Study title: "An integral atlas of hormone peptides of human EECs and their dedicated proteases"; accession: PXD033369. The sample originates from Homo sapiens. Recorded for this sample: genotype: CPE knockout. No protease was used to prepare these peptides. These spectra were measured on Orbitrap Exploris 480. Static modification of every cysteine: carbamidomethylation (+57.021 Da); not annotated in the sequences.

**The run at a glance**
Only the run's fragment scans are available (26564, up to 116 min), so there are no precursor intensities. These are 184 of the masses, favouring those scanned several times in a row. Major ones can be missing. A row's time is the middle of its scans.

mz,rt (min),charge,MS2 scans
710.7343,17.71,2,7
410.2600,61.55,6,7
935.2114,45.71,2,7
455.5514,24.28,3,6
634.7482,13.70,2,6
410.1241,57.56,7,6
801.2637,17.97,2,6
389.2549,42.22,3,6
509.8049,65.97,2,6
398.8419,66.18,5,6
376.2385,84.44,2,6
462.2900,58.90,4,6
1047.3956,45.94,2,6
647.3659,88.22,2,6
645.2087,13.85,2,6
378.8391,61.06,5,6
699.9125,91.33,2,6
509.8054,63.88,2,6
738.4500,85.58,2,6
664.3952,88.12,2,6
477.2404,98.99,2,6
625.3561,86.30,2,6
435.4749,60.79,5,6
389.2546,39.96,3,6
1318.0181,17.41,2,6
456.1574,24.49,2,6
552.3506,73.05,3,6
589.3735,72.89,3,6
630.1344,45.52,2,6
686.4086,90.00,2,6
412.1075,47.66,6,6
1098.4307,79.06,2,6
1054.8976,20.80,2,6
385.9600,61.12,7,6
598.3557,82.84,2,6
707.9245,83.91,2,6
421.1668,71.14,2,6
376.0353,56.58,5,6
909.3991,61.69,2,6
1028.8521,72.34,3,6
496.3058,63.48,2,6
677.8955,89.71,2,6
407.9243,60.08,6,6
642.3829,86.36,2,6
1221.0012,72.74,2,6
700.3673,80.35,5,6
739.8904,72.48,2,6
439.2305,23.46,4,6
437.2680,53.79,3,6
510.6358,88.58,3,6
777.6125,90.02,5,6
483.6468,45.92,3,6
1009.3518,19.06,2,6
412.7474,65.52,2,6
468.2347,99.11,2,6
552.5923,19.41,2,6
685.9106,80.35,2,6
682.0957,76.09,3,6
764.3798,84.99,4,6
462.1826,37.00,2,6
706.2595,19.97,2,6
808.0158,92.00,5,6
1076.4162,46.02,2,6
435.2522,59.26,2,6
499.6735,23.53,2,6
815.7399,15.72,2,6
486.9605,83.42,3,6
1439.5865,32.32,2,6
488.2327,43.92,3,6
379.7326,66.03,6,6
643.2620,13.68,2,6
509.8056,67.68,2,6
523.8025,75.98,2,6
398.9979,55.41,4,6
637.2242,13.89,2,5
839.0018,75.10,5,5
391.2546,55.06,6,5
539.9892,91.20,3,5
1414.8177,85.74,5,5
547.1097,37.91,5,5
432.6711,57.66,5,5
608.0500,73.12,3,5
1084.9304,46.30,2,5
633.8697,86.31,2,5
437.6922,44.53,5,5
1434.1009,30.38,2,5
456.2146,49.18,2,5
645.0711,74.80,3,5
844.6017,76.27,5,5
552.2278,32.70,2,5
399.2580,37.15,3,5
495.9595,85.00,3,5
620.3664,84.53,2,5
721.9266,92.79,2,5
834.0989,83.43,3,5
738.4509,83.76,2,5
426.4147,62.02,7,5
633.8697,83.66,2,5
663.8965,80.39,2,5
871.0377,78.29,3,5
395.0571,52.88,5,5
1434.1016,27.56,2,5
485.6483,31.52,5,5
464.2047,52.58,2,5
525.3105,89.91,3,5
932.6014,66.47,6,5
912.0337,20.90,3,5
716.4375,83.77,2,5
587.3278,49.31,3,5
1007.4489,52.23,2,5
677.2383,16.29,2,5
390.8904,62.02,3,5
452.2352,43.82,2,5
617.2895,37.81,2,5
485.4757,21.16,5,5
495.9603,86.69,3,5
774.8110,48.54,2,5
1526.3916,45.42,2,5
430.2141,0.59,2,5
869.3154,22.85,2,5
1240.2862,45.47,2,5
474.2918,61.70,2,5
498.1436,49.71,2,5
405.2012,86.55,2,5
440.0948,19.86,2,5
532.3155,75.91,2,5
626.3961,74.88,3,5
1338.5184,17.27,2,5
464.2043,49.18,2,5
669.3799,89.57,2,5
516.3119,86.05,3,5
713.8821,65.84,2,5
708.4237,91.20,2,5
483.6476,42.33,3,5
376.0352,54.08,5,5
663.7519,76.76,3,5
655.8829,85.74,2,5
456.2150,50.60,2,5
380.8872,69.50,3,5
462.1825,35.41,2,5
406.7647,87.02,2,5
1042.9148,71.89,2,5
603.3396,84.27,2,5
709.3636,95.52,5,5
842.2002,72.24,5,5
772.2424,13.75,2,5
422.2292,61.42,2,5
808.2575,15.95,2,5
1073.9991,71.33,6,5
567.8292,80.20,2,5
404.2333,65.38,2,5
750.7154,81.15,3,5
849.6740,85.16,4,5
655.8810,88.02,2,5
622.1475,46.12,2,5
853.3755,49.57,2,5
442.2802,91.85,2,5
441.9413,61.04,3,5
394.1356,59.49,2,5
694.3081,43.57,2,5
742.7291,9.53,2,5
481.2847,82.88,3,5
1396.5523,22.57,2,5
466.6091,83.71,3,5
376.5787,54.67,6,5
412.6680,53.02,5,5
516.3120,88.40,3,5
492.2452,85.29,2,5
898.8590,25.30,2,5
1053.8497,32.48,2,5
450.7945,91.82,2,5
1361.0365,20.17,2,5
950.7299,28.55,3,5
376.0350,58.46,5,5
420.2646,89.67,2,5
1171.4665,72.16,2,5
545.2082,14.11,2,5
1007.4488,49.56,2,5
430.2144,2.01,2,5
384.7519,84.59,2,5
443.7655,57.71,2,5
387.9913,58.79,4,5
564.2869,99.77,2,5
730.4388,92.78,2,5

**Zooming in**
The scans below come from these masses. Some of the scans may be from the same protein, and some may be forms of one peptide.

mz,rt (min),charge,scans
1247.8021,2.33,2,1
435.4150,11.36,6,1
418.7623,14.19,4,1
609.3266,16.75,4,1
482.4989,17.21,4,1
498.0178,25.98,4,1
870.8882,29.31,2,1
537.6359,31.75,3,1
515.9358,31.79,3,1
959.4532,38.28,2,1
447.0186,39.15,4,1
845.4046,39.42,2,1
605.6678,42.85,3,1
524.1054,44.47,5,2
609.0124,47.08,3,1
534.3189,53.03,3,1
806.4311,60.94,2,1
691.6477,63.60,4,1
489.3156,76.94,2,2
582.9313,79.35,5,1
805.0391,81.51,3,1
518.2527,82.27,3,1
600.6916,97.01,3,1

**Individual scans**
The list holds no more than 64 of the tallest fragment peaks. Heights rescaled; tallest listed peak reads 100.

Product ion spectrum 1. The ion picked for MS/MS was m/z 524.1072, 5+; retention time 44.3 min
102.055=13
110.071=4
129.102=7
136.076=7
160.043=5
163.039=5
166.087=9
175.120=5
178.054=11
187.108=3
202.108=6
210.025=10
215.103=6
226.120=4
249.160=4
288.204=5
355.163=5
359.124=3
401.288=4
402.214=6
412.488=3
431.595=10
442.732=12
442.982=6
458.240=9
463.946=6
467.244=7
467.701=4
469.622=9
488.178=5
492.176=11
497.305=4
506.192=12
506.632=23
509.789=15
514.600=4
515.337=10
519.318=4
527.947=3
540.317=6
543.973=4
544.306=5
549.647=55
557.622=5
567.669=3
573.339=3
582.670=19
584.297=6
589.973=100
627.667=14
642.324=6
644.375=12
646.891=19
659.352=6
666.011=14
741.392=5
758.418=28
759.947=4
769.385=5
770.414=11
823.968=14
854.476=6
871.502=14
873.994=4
Matched peaks:
175.120,y1
288.204,y2
401.288,y3
515.337,y4
644.375,y5
758.418,y6
871.502,y7
519.318,b4
646.891,b11(2+)
431.595,b11(3+)
463.946,b12(3+)
506.632,b13(3+)
823.968,b14(2+)
549.647,b14(3+)
582.670,b15(3+)
741.392,y6-17
854.476,y7-17
355.163,internal PQE
102.055,imm E
110.071,imm H
Call: RPKHPIKHQGLPQEVLNENLLR 0.90
From: Alpha-S1-casein (CSN1S1, P02662, Bos taurus), a common contaminant

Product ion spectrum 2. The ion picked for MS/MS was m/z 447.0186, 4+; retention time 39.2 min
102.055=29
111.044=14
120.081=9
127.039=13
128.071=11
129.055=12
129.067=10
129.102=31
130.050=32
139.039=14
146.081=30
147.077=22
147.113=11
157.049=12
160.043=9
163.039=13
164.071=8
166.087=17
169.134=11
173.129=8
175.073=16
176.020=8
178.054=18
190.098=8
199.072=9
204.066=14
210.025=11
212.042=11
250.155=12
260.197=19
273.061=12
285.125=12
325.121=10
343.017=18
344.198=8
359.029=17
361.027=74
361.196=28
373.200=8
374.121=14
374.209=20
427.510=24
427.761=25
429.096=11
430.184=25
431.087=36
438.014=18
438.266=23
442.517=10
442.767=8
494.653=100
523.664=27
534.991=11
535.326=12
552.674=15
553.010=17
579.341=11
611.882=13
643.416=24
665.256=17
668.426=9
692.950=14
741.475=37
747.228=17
Matched peaks:
147.113,y1
260.197,y2
643.416,y11(2+)
692.950,y12(2+)
741.475,y13(2+)
494.653,y13(3+)
523.664,y14(3+)
552.674,y15(3+)
130.050,b1
129.102,y1-18
199.072,b2-18
102.055,a1
442.517,prec-18(4+)
442.767,prec-17(4+)
553.010,y15(3+) 13C
Call: (ac)-SSSPVNVKKLKVSELK 0.90
From: Heterogeneous nuclear ribonucleoprotein U (HNRNPU, Q00839)

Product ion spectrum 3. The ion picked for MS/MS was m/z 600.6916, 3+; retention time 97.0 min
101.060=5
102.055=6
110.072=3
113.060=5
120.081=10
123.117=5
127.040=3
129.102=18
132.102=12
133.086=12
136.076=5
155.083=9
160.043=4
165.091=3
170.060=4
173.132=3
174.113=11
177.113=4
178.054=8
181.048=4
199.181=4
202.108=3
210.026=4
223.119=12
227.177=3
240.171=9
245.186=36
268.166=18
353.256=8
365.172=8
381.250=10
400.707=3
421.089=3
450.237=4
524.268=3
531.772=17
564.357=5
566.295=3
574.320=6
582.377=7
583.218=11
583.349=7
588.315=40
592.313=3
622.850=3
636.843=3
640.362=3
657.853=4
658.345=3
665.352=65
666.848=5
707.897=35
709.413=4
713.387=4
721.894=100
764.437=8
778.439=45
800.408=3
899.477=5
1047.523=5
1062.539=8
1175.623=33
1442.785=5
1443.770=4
Matched peaks:
132.102,y1
245.186,y2
566.295,b5
800.408,b7
400.707,b7(2+)
899.477,b8
450.237,b8(2+)
1062.539,b9
531.772,b9(2+)
1175.623,b10
588.315,b10(2+)
636.843,b11(2+)
665.352,b12(2+)
1442.785,b13
721.894,b13(2+)
778.439,b14(2+)
227.177,y2-18
713.387,b13-17(2+)
155.083,internal PG
268.166,internal LPG
381.250,internal LPGL
102.055,imm E
110.072,imm H
136.076,imm Y
Call: KPPNEPHVYLPGLIIL 0.90
From: Tumor necrosis factor receptor superfamily member 11A (TNFRSF11A, Q9Y6Q6)

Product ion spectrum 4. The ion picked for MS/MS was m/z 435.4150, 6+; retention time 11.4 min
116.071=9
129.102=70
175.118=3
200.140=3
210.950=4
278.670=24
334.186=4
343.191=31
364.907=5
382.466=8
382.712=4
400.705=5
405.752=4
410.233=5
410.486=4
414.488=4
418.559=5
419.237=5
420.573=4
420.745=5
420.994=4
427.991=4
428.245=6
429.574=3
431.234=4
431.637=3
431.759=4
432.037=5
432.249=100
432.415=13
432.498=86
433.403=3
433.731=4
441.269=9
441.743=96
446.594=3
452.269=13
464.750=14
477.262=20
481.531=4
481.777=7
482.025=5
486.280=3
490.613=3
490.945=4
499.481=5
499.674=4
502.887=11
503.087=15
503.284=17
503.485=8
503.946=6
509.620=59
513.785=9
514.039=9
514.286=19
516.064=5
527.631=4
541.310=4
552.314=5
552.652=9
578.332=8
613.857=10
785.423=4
Matched peaks:
175.118,y1
278.670,y4(2+)
343.191,y5(2+)
400.705,y6(2+)
464.750,y7(2+)
514.286,y8(2+)
578.332,y9(2+)
613.857,y10(2+)
452.269,y11(3+)
490.613,y12(3+)
509.620,y13(3+)
552.314,y14(3+)
419.237,y22(6+)
441.743,b8(2+)
477.262,b9(2+)
541.310,b10(2+)
418.559,b12(3+)
527.631,b15(3+)
441.269,y3-18
334.186,y5-18(2+)
432.415,prec-18(6+)
200.140,internal KA
490.945,y12(3+) 13C
552.652,y14(3+) 13C
Call: PKRKAEGDAKGDKAKVKDEPQRR 0.99
From: Non-histone chromosomal protein HMG-17 (HMGN2, P05204)

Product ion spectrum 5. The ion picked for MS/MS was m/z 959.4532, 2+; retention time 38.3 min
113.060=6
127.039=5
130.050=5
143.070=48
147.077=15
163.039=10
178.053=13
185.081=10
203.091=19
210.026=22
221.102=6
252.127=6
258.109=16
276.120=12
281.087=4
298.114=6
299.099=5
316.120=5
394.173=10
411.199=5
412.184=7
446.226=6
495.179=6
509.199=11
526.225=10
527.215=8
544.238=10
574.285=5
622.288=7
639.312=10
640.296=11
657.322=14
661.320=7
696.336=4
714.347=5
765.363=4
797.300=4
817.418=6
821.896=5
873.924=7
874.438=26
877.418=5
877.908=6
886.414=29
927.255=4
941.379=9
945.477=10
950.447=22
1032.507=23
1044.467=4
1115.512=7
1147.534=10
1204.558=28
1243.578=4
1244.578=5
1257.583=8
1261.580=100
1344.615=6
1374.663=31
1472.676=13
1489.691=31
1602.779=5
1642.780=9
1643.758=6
Matched peaks:
147.077,y1
276.120,y2
446.226,y4
574.285,y6
661.320,y7
817.418,y8
874.438,y9
945.477,y10
1032.507,y11
1147.534,y12
1204.558,y13
1261.580,y14
1374.663,y15
1489.691,y16
1602.779,y17
873.924,y19(2+)
544.238,b6
657.322,b7
714.347,b8
1044.467,b12
1257.583,b14
1344.615,b15
1472.676,b17
1642.780,b19
821.896,b19(2+)
886.414,b20(2+)
130.050,y1-17
258.109,y2-18
1243.578,y14-18
622.288,y14-18(2+)
298.114,b4-18
299.099,b4-17
411.199,b5-18
412.184,b5-17
526.225,b6-18
527.215,b6-17
639.312,b7-18
640.296,b7-17
696.336,b8-18
877.418,b20-18(2+)
877.908,b20-17(2+)
950.447,prec-18(2+)
1244.578,y14-18 13C
Call: GNGSLDLGGDSAGRSGAGLEQ 0.99
From: Heterogeneous nuclear ribonucleoprotein U (HNRNPU, Q00839)

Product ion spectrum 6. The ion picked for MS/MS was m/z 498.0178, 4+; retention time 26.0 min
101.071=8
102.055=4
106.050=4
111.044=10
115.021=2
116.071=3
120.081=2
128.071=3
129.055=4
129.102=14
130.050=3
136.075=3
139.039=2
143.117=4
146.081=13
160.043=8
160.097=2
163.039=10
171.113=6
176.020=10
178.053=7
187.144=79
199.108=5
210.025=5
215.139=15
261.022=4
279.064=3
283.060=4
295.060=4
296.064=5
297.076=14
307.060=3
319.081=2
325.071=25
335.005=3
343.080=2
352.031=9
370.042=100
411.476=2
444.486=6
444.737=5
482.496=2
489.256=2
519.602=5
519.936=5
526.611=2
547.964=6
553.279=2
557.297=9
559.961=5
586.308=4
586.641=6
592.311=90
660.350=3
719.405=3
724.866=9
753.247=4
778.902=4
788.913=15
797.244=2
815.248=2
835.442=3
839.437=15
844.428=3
Matched peaks:
106.050,y1
719.405,y6
553.279,y9(2+)
660.350,y11(2+)
724.866,y12(2+)
788.913,y13(2+)
839.437,y14(2+)
559.961,y14(3+)
592.311,y15(3+)
444.486,y15(4+)
215.139,b2
547.964,b14(3+)
187.144,a2
557.297,internal PTKET
101.071,imm Q
102.055,imm E
444.737,y15(4+) 13C
Call: TLPTKETIEQEKRSEIS 0.99
From: Thymosin beta-10 (TMSB10, P63313)

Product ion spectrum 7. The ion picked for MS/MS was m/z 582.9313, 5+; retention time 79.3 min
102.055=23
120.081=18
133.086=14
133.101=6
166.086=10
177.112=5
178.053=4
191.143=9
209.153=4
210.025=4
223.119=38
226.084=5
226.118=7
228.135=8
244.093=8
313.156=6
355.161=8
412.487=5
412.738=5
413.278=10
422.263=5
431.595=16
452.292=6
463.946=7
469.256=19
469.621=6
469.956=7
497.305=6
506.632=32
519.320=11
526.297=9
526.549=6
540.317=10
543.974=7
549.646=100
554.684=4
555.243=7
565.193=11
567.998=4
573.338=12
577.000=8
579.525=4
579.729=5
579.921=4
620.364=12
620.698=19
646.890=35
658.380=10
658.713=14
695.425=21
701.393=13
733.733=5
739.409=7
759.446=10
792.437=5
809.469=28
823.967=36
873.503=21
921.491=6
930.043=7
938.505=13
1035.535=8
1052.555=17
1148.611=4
Relative to scan 1, the neutral mass is about 294.12 Da heavier. Shared peaks include scan 1's b4, b11(2+), b11(3+), b12(3+), b13(3+), b14(2+) and b14(3+). Moved by the same mass: scan 1's y4 to 809.469 (y6 here), y5 to 938.505 (y7 here), y6 to 1052.555 (y8 here).
Matched peaks:
166.086,y1
313.156,y2
469.256,y3
695.425,y5
809.469,y6
938.505,y7
1052.555,y8
519.320,b4
646.890,b11(2+)
431.595,b11(3+)
463.946,b12(3+)
759.446,b13(2+)
506.632,b13(3+)
823.967,b14(2+)
549.646,b14(3+)
873.503,b15(2+)
930.043,b16(2+)
620.364,b16(3+)
658.380,b17(3+)
701.393,b18(3+)
739.409,b19(3+)
792.437,y6-17
921.491,y7-17
1035.535,y8-17
1148.611,y9-17
579.525,prec-17(5+)
226.084,internal NE-18
226.118,internal PQ
228.135,internal LN
244.093,internal NE
355.161,internal PQE
102.055,imm E
120.081,imm F
579.729,prec-17(5+) 13C
620.698,b16(3+) 13C
658.713,b17(3+) 13C
Call: RPKHPIKHQGLPQEVLNENLLRFF 0.99
From: Alpha-S1-casein (CSN1S1, P02662, Bos taurus), a common contaminant

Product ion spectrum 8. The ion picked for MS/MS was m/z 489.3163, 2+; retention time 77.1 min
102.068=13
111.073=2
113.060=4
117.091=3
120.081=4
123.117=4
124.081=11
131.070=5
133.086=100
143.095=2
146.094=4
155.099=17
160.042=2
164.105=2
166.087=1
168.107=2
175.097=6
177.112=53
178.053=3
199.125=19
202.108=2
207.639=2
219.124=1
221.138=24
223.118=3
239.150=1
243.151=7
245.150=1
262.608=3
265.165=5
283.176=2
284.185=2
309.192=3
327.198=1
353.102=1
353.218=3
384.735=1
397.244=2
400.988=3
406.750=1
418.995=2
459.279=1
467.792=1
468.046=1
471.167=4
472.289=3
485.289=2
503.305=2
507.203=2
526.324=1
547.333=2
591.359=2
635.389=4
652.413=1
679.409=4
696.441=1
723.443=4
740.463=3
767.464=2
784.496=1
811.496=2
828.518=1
Matched peaks: no assignments
Call: not identified

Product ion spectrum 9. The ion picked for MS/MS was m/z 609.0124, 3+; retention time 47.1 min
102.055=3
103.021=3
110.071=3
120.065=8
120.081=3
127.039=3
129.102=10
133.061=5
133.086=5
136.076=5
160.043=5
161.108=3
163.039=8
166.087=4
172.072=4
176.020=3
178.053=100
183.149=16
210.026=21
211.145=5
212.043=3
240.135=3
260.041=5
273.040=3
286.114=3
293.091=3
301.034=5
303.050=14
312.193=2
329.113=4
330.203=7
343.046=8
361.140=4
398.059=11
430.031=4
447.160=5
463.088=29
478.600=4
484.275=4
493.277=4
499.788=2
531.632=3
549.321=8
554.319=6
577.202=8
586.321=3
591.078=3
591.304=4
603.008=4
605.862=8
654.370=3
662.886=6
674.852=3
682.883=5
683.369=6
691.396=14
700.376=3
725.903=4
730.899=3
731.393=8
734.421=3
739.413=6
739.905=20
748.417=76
Matched peaks:
120.065,y1
330.203,y3
586.321,b6
499.788,b10(2+)
549.321,b11(2+)
605.862,b12(2+)
662.886,b13(2+)
691.396,b14(2+)
748.417,b15(2+)
102.055,y1-18
312.193,y3-18
240.135,b3-18
654.370,b13-17(2+)
682.883,b14-17(2+)
739.413,b15-18(2+)
739.905,b15-17(2+)
603.008,prec-18(3+)
286.114,internal NGN
Call: GTVKAENGKLVINGNPIT 0.99
From: Glyceraldehyde-3-phosphate dehydrogenase (GAPDH, P04406)

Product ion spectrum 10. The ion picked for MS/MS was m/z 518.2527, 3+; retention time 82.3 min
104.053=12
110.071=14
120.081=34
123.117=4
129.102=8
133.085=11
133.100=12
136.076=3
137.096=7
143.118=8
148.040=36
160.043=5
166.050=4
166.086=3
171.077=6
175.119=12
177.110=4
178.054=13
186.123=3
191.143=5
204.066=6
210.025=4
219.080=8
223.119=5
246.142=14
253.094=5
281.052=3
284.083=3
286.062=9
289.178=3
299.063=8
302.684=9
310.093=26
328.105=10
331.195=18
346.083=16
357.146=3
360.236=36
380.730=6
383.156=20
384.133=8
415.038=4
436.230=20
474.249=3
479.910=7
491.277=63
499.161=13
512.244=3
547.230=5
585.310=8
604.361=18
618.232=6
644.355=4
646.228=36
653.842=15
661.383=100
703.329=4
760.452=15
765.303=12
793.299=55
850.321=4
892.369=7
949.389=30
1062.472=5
Matched peaks:
175.119,y1
360.236,y3
491.277,y4
246.142,y4(2+)
604.361,y5
302.684,y5(2+)
661.383,y6
331.195,y6(2+)
760.452,y7
380.730,y7(2+)
585.310,y10(2+)
653.842,y11(2+)
436.230,y11(3+)
479.910,y12(3+)
384.133,b3
499.161,b4
646.228,b5
793.299,b6
892.369,b7
949.389,b8
1062.472,b9
474.249,y4-17
644.355,y6-17
219.080,a2
618.232,a5
765.303,a6
512.244,prec-18(3+)
186.123,internal GK
253.094,internal HD
547.230,internal HDFF
104.053,imm M
110.071,imm H
120.081,imm F
Call: DMHDFFVGLMGKR 0.99
From: Tachykinin-3 (TAC3, Q9UHF0)

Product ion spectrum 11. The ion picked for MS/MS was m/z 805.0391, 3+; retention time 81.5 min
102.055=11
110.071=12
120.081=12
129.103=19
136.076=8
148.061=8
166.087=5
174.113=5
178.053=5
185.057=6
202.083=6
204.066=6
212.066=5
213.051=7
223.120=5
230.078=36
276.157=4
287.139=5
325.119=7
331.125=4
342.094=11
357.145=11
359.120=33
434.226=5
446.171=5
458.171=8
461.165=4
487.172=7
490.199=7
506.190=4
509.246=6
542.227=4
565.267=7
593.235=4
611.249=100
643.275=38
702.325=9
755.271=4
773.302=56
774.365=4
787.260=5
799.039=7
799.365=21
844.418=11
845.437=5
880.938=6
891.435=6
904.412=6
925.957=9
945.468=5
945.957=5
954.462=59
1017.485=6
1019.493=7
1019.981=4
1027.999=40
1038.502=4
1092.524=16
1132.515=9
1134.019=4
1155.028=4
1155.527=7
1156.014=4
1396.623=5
Matched peaks:
148.061,y1
276.157,y2
434.226,y4
565.267,y5
702.325,y6
904.412,y8
1017.485,y9
509.246,y9(2+)
1132.515,y10
844.418,y15(2+)
925.957,y16(2+)
954.462,y17(2+)
1027.999,y18(2+)
1092.524,y19(2+)
230.078,b2
359.120,b3
506.190,b4
542.227,b9(2+)
1396.623,b12
945.957,y17-17(2+)
1019.493,y18-17(2+)
212.066,b2-18
213.051,b2-17
342.094,b3-17
202.083,a2
331.125,a3
799.039,prec-18(3+)
799.365,prec-17(3+)
102.055,imm E
110.071,imm H
120.081,imm F
136.076,imm Y
Call: DNEFGYSNRVVDLMAHMASKE 0.99
From: Glyceraldehyde-3-phosphate dehydrogenase (GAPDH, P04406)

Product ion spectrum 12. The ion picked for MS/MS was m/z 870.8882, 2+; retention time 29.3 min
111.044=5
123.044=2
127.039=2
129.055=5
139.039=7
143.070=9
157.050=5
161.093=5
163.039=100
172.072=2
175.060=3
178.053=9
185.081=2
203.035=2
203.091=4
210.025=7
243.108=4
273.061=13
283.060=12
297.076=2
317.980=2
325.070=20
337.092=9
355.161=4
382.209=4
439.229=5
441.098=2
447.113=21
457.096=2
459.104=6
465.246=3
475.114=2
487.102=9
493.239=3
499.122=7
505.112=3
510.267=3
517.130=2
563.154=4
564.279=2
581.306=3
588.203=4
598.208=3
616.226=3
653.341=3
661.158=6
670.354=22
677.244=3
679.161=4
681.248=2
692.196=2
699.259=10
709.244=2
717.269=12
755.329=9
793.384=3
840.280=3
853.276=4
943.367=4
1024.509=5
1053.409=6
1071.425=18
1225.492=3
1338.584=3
Matched peaks:
161.093,y2
670.354,y8
1024.509,y11
616.226,b7
717.269,b8
943.367,b10
1071.425,b11
1225.492,b13
1338.584,b14
598.208,b7-18
699.259,b8-18
1053.409,b11-18
172.072,internal GGG
243.108,internal NGA
355.161,internal PEQ
382.209,internal PGLN
439.229,internal PGLNG
510.267,internal PGLNGA
Call: EGEGGGETPEQPGLNGAAA 0.90
From: EF-hand domain-containing protein D2 (EFHD2, Q96C19)

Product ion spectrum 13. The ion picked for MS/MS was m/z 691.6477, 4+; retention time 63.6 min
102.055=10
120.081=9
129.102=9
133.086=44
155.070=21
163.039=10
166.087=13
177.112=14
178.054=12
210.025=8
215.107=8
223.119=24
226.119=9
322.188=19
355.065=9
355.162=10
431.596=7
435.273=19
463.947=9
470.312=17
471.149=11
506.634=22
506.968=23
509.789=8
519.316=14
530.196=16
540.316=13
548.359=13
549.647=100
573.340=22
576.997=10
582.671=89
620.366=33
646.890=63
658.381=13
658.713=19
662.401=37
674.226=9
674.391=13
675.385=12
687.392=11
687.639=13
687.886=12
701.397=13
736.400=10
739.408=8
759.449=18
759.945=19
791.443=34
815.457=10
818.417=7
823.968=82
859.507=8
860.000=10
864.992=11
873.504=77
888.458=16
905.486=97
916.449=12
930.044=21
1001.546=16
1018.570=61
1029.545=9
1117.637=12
Compared with scan 7, the neutral mass is about 147.06 Da lighter. Shared peaks include that scan's b14(3+), b15(2+), b16(2+), b16(3+), b17(3+), b18(3+), b19(3+) and y1. Shifted by that mass: scan 7's y3 to 322.188 (y2 here), y5 to 548.359 (y4 here), y6 to 662.401 (y5 here), y7 to 791.443 (y6 here), y8 to 905.486 (y7 here).
Matched peaks:
166.087,y1
322.188,y2
435.273,y3
548.359,y4
662.401,y5
791.443,y6
905.486,y7
1018.570,y8
509.789,y8(2+)
1117.637,y9
736.400,y12(2+)
519.316,b4
646.890,b11(2+)
431.596,b11(3+)
463.947,b12(3+)
759.449,b13(2+)
506.634,b13(3+)
823.968,b14(2+)
549.647,b14(3+)
873.504,b15(2+)
582.671,b15(3+)
930.044,b16(2+)
620.366,b16(3+)
658.381,b17(3+)
701.397,b18(3+)
739.408,b19(3+)
888.458,y7-17
1001.546,y8-17
815.457,b14-17(2+)
864.992,b15-17(2+)
687.392,prec-17(4+)
226.119,internal PQ
355.162,internal PQE
102.055,imm E
120.081,imm F
506.968,b13(3+) 13C
658.713,b17(3+) 13C
687.639,prec-17(4+) 13C
687.886,prec-17(4+) 13C2
759.945,b13(2+) 13C
Call: RPKHPIKHQGLPQEVLNENLLRF 0.99
From: Alpha-S1-casein (CSN1S1, P02662, Bos taurus), a common contaminant

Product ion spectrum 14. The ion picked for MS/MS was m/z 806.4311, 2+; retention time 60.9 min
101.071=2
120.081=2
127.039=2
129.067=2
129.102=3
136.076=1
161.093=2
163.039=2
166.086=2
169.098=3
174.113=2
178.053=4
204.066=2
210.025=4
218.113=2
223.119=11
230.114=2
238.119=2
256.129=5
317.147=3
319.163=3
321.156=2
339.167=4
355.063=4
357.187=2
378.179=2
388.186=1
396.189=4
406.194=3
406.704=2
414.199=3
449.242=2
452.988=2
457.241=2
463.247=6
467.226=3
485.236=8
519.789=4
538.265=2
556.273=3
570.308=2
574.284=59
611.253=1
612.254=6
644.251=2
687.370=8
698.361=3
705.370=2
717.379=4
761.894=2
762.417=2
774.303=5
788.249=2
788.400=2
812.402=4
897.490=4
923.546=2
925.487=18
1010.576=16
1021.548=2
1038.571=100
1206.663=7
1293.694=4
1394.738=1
Matched peaks:
161.093,y2
218.113,y3
319.163,y4
406.194,y5
574.284,y7
687.370,y8
698.361,b7
812.402,b8
406.704,b8(2+)
925.487,b9
463.247,b9(2+)
1038.571,b10
519.789,b10(2+)
1206.663,b12
1293.694,b13
1394.738,b14
388.186,y5-18
556.273,y7-18
1021.548,b10-17
717.379,b15-18(2+)
897.490,a9
1010.576,a10
129.067,internal GA
169.098,internal PA
230.114,internal TGA
238.119,internal PAS-18
256.129,internal PAS
317.147,internal ASTG
414.199,internal PASTG
485.236,internal PASTGA
101.071,imm Q
Call: DGRGALQNIIPASTGAA 0.99
From: Glyceraldehyde-3-phosphate dehydrogenase (GAPDH, P04406)

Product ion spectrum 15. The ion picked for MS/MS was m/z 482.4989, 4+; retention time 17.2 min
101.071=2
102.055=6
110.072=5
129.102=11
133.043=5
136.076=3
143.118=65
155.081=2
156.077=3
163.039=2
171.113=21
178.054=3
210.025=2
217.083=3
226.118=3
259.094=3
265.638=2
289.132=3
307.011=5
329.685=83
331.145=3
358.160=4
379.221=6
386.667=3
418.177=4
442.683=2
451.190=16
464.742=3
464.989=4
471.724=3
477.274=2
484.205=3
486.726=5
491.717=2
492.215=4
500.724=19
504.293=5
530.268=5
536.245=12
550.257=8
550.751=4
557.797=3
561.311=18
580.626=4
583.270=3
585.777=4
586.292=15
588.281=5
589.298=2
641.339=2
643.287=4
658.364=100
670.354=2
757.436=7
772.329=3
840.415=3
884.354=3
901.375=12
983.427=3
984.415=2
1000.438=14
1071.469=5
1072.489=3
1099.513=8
Matched peaks:
504.293,y5
561.311,y6
658.364,y7
329.685,y7(2+)
757.436,y8
379.221,y8(2+)
557.797,y11(2+)
670.354,y13(2+)
586.292,y16(3+)
464.742,y17(4+)
171.113,b2
331.145,b3
588.281,b5
471.724,b8(2+)
1071.469,b9
536.245,b9(2+)
585.777,b10(2+)
129.102,y1-18
641.339,y7-17
143.118,a2
155.081,internal PG
226.118,internal PQ
259.094,internal EE
289.132,internal CK
358.160,internal EEV
418.177,internal CKE
484.205,internal EPQE
583.270,internal PQEEV
101.071,imm Q
102.055,imm E
133.043,imm C(cam)
464.989,y17(4+) 13C
Call: AVCKEPQEEVVPGGGRSK 0.99
From: Tachykinin-3 (TAC3, Q9UHF0)

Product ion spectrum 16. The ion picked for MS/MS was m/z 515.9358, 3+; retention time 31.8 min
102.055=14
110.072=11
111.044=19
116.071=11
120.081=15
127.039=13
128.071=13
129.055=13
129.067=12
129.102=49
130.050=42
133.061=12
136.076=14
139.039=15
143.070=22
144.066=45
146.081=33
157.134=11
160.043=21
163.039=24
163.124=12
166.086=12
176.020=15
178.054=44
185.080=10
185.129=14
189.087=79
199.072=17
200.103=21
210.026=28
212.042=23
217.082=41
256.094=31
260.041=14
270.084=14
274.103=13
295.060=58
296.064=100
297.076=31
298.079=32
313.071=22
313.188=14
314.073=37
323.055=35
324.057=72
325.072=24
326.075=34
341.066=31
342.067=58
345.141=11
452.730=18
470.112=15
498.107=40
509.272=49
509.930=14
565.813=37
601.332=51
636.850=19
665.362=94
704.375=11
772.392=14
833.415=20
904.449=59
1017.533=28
Matched peaks:
133.061,y1
704.375,y6
833.415,y7
904.449,y8
452.730,y8(2+)
1017.533,y9
509.272,y9(2+)
565.813,y10(2+)
601.332,y11(2+)
636.850,y12(2+)
665.362,y13(2+)
217.082,b2
274.103,b3
345.141,b4
199.072,b2-18
256.094,b3-18
189.087,a2
509.930,prec-18(3+)
200.103,internal GAA
313.188,internal GAAL
102.055,imm E
Call: DTGAALLAESRAEKN 0.99
From: Sulfhydryl oxidase 1 (QSOX1, O00391)

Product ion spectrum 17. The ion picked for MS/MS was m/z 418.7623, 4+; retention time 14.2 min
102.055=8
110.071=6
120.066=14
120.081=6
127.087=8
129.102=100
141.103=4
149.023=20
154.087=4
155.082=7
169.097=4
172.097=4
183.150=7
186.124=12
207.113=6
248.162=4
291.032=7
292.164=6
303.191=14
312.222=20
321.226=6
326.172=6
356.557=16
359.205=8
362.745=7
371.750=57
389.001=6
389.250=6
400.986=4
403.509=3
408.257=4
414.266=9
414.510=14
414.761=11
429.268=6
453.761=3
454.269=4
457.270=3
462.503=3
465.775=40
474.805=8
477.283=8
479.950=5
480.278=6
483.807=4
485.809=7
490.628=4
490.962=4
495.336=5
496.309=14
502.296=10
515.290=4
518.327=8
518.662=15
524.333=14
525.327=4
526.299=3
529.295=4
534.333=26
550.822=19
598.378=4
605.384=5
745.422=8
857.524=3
Matched peaks:
120.066,y1
248.162,y2
371.750,y6(2+)
857.524,y7
429.268,y7(2+)
485.809,y8(2+)
534.333,y9(2+)
356.557,y9(3+)
598.378,y10(2+)
496.309,y12(3+)
186.124,b2
477.283,b4
605.384,b5
303.191,b5(2+)
408.257,b7(2+)
465.775,b8(2+)
518.327,b13(3+)
102.055,y1-18
362.745,y6-18(2+)
525.327,y9-18(2+)
169.097,b2-17
414.266,prec-18(4+)
414.510,prec-17(4+)
292.164,internal KY
326.172,internal PLD
454.269,internal KPLD
414.761,prec-17(4+) 13C
518.662,b13(3+) 13C
Call: GKKYKPLDLRPKKT 0.99
From: Large ribosomal subunit protein uL29 (RPL35, P42766)

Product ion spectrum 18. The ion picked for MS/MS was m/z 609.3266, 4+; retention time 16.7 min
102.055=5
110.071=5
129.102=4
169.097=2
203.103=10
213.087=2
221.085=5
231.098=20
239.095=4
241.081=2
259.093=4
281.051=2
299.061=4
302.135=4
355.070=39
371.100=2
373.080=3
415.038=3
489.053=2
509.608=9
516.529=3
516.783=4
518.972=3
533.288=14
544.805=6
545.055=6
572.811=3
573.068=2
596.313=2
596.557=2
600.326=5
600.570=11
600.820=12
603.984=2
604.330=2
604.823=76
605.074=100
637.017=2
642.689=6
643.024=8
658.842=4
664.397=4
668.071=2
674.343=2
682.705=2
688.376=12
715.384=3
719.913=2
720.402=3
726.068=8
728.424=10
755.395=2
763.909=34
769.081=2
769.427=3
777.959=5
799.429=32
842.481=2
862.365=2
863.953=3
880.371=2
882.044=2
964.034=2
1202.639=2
Matched peaks:
674.343,y5
664.397,y10(2+)
728.424,y11(2+)
777.959,y12(2+)
518.972,y12(3+)
842.481,y13(2+)
642.689,y15(3+)
688.376,y16(3+)
726.068,y17(3+)
544.805,y17(4+)
769.081,y18(3+)
259.093,b2
880.371,b7
720.402,b17(3+)
769.427,y6-18
719.913,y11-17(2+)
241.081,b2-18
862.365,b7-18
102.055,a1
231.098,a2
604.823,prec-18(4+)
605.074,prec-17(4+)
110.071,imm H
545.055,y17(4+) 13C
643.024,y15(3+) 13C
Call: EELHNQEVQKRKQLELRQE 0.99
From: Non-POU domain-containing octamer-binding protein (NONO, Q15233)

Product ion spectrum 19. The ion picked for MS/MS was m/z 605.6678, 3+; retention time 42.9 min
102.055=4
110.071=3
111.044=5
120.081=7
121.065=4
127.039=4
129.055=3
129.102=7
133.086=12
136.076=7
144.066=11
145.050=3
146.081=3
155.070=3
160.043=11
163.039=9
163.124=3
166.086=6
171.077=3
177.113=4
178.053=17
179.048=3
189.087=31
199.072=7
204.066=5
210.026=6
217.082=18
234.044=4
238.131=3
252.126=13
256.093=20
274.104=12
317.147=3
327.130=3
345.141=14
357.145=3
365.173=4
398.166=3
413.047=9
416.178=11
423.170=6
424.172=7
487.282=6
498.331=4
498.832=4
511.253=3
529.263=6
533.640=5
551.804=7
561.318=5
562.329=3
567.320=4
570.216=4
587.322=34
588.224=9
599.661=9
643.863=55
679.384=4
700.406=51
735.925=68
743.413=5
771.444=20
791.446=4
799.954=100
Against scan 16, the neutral mass is about 269.20 Da heavier. Shared peaks include scan 16's b2, b3 and b4. Moved by the same mass, divided by the ion's charge: scan 16's y8(2+) to 587.322 (y10(2+) here), y9(2+) to 643.863 (y11(2+) here), y10(2+) to 700.406 (y12(2+) here), y11(2+) to 735.925 (y13(2+) here), y12(2+) to 771.444 (y14(2+) here).
Matched peaks:
487.282,y8(2+)
551.804,y9(2+)
587.322,y10(2+)
643.863,y11(2+)
700.406,y12(2+)
735.925,y13(2+)
771.444,y14(2+)
799.954,y15(2+)
533.640,y15(3+)
567.320,y16(3+)
217.082,b2
274.104,b3
345.141,b4
416.178,b5
529.263,b6
791.446,y15-17(2+)
199.072,b2-18
256.093,b3-18
327.130,b4-18
398.166,b5-18
511.253,b6-18
189.087,a2
317.147,a4
599.661,prec-18(3+)
102.055,imm E
Call: DTGAALLAESRAEKNRL 0.90
From: Sulfhydryl oxidase 1 (QSOX1, O00391)

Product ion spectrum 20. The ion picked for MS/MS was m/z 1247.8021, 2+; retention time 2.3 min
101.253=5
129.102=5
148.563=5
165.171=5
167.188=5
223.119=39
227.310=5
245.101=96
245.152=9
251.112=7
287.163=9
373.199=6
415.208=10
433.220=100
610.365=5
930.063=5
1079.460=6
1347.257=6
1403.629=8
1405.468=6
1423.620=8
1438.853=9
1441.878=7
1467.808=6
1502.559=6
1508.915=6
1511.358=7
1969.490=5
Matched peaks: no assignments
Call: not identified

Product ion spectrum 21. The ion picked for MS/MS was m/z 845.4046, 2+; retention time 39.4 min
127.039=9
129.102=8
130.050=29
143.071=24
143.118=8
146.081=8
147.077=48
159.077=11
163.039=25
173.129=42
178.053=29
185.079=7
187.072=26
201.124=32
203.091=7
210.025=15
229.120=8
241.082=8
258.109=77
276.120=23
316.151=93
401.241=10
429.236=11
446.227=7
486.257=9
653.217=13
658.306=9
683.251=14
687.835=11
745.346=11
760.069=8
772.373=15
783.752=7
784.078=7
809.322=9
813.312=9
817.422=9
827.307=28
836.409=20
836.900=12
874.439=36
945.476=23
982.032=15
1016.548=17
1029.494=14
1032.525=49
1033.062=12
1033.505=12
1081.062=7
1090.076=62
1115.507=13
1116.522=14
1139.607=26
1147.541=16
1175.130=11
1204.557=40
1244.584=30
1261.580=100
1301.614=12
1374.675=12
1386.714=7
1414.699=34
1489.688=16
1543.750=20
Relative to scan 5, the neutral mass is about 228.10 Da lighter. Recurring here: scan 5's y8, y9, y10, y12, y13, y14, y15 and y16. Moved by the same mass: scan 5's b7 to 429.236 (b4 here), b8 to 486.257 (b5 here), b14 to 1029.494 (b11 here), b15 to 1116.522 (b12 here), b17 to 1244.584 (b14 here).
Matched peaks:
147.077,y1
276.120,y2
446.227,y4
817.422,y8
874.439,y9
945.476,y10
1147.541,y12
1204.557,y13
1261.580,y14
1374.675,y15
687.835,y15(2+)
1489.688,y16
201.124,b2
316.151,b3
429.236,b4
486.257,b5
658.306,b7
745.346,b8
1029.494,b11
1116.522,b12
1244.584,b14
1301.614,b15
1414.699,b16
1543.750,b17
772.373,b17(2+)
130.050,y1-17
258.109,y2-18
173.129,a2
401.241,a4
836.409,prec-18(2+)
836.900,prec-17(2+)
159.077,internal SA
229.120,internal LD
Call: SLDLGGDSAGRSGAGLEQ 0.99
From: Heterogeneous nuclear ribonucleoprotein U (HNRNPU, Q00839)

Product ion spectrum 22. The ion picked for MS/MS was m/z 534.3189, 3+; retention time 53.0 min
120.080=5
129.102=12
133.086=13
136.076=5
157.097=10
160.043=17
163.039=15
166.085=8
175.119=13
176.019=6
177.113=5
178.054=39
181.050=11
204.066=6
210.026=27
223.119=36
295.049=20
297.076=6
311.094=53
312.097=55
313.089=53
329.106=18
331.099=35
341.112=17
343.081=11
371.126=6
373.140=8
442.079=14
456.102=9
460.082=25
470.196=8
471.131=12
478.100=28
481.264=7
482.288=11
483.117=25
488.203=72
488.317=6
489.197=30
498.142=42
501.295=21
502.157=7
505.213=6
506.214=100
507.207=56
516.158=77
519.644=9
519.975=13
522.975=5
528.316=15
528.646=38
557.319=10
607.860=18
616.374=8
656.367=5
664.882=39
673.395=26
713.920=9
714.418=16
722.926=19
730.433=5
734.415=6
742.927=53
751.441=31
Matched peaks:
175.119,y1
488.317,y4
616.374,y11(2+)
673.395,y12(2+)
722.926,y13(2+)
482.288,y13(3+)
751.441,y14(2+)
501.295,y14(3+)
157.097,b2
557.319,b11(2+)
713.920,b14(2+)
607.860,y11-17(2+)
664.882,y12-17(2+)
714.418,y13-17(2+)
742.927,y14-17(2+)
129.102,a2
528.316,prec-18(3+)
528.646,prec-17(3+)
120.080,imm F
Call: VGVNGFGRIGRLVTR 0.90
From: Glyceraldehyde-3-phosphate dehydrogenase (GAPDH, P04406)

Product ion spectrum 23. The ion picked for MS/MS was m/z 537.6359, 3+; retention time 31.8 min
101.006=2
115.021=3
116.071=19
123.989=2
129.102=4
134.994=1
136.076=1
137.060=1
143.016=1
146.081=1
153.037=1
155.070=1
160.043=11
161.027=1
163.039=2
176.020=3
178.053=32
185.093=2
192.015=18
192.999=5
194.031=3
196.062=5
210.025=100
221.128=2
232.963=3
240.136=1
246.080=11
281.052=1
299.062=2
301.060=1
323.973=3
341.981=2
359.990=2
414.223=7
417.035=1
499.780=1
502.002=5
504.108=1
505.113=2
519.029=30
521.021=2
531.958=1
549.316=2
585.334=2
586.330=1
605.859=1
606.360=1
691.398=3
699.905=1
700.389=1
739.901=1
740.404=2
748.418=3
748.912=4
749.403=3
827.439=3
Relative to scan 9, the neutral mass is about 214.13 Da lighter. Shared peaks include that scan's b6, b10(2+), b11(2+), b12(2+), b14(2+) and b15(2+). Moved by the same mass: that scan's y3 to 116.071 (y1 here).
Matched peaks:
116.071,y1
586.330,b6
499.780,b10(2+)
549.316,b11(2+)
605.859,b12(2+)
691.398,b14(2+)
748.418,b15(2+)
240.136,b3-18
739.901,b15-17(2+)
531.958,prec-17(3+)
606.360,b12(2+) 13C
740.404,b15-17(2+) 13C
748.912,b15(2+) 13C
Call: GTVKAENGKLVINGNP 0.90
From: Glyceraldehyde-3-phosphate dehydrogenase (GAPDH, P04406)

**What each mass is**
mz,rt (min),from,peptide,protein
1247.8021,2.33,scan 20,unknown,-
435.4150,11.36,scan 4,PKRKAEGDAKGDKAKVKDEPQRR,HMGN2
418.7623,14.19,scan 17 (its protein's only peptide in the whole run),GKKYKPLDLRPKKT,RPL35 (rests on one peptide)
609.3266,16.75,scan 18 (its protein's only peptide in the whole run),EELHNQEVQKRKQLELRQE,NONO (rests on one peptide)
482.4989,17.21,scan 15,AVCKEPQEEVVPGGGRSK,TAC3
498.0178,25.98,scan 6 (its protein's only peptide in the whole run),TLPTKETIEQEKRSEIS,TMSB10 (rests on one peptide)
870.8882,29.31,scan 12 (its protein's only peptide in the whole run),EGEGGGETPEQPGLNGAAA,EFHD2 (rests on one peptide)
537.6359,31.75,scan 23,GTVKAENGKLVINGNP,GAPDH
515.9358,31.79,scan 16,DTGAALLAESRAEKN,QSOX1
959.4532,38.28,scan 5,GNGSLDLGGDSAGRSGAGLEQ,HNRNPU
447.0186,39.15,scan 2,(ac)-SSSPVNVKKLKVSELK,HNRNPU
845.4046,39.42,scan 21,SLDLGGDSAGRSGAGLEQ,HNRNPU
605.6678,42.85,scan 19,DTGAALLAESRAEKNRL,QSOX1
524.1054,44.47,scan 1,RPKHPIKHQGLPQEVLNENLLR,"CSN1S1 of Bos taurus, a contaminant"
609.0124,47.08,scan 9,GTVKAENGKLVINGNPIT,GAPDH
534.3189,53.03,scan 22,VGVNGFGRIGRLVTR,GAPDH
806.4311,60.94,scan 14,DGRGALQNIIPASTGAA,GAPDH
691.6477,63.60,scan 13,RPKHPIKHQGLPQEVLNENLLRF,"CSN1S1 of Bos taurus, a contaminant"
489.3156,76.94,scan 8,unknown,-
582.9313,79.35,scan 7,RPKHPIKHQGLPQEVLNENLLRFF,"CSN1S1 of Bos taurus, a contaminant"
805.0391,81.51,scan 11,DNEFGYSNRVVDLMAHMASKE,GAPDH
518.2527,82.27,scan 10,DMHDFFVGLMGKR,TAC3
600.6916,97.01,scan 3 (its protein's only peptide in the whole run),KPPNEPHVYLPGLIIL,TNFRSF11A (rests on one peptide)

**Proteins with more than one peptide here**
- Scans 1, 7 and 13: 3 peptides of Alpha-S1-casein (CSN1S1, P02662, Bos taurus), a common contaminant. These scans cover residues 16-39 of its 214 residues.
- Scans 2, 5 and 21: 3 peptides of Heterogeneous nuclear ribonucleoprotein U (HNRNPU, Q00839). These scans cover residues 2-17 and 56-76 of its 825 residues.
- Scans 9, 11, 14, 22 and 23: 5 peptides of Glyceraldehyde-3-phosphate dehydrogenase (GAPDH, P04406). These scans cover residues 6-20, 58-75, 198-214 and 315-335 of its 335 residues.
- Scans 10 and 15: 2 peptides of Tachykinin-3 (TAC3, Q9UHF0). These scans cover residues 21-38 and 81-93 of its 121 residues.
- Scans 16 and 19: 2 peptides of Sulfhydryl oxidase 1 (QSOX1, O00391). These scans cover residues 646-662 of its 747 residues.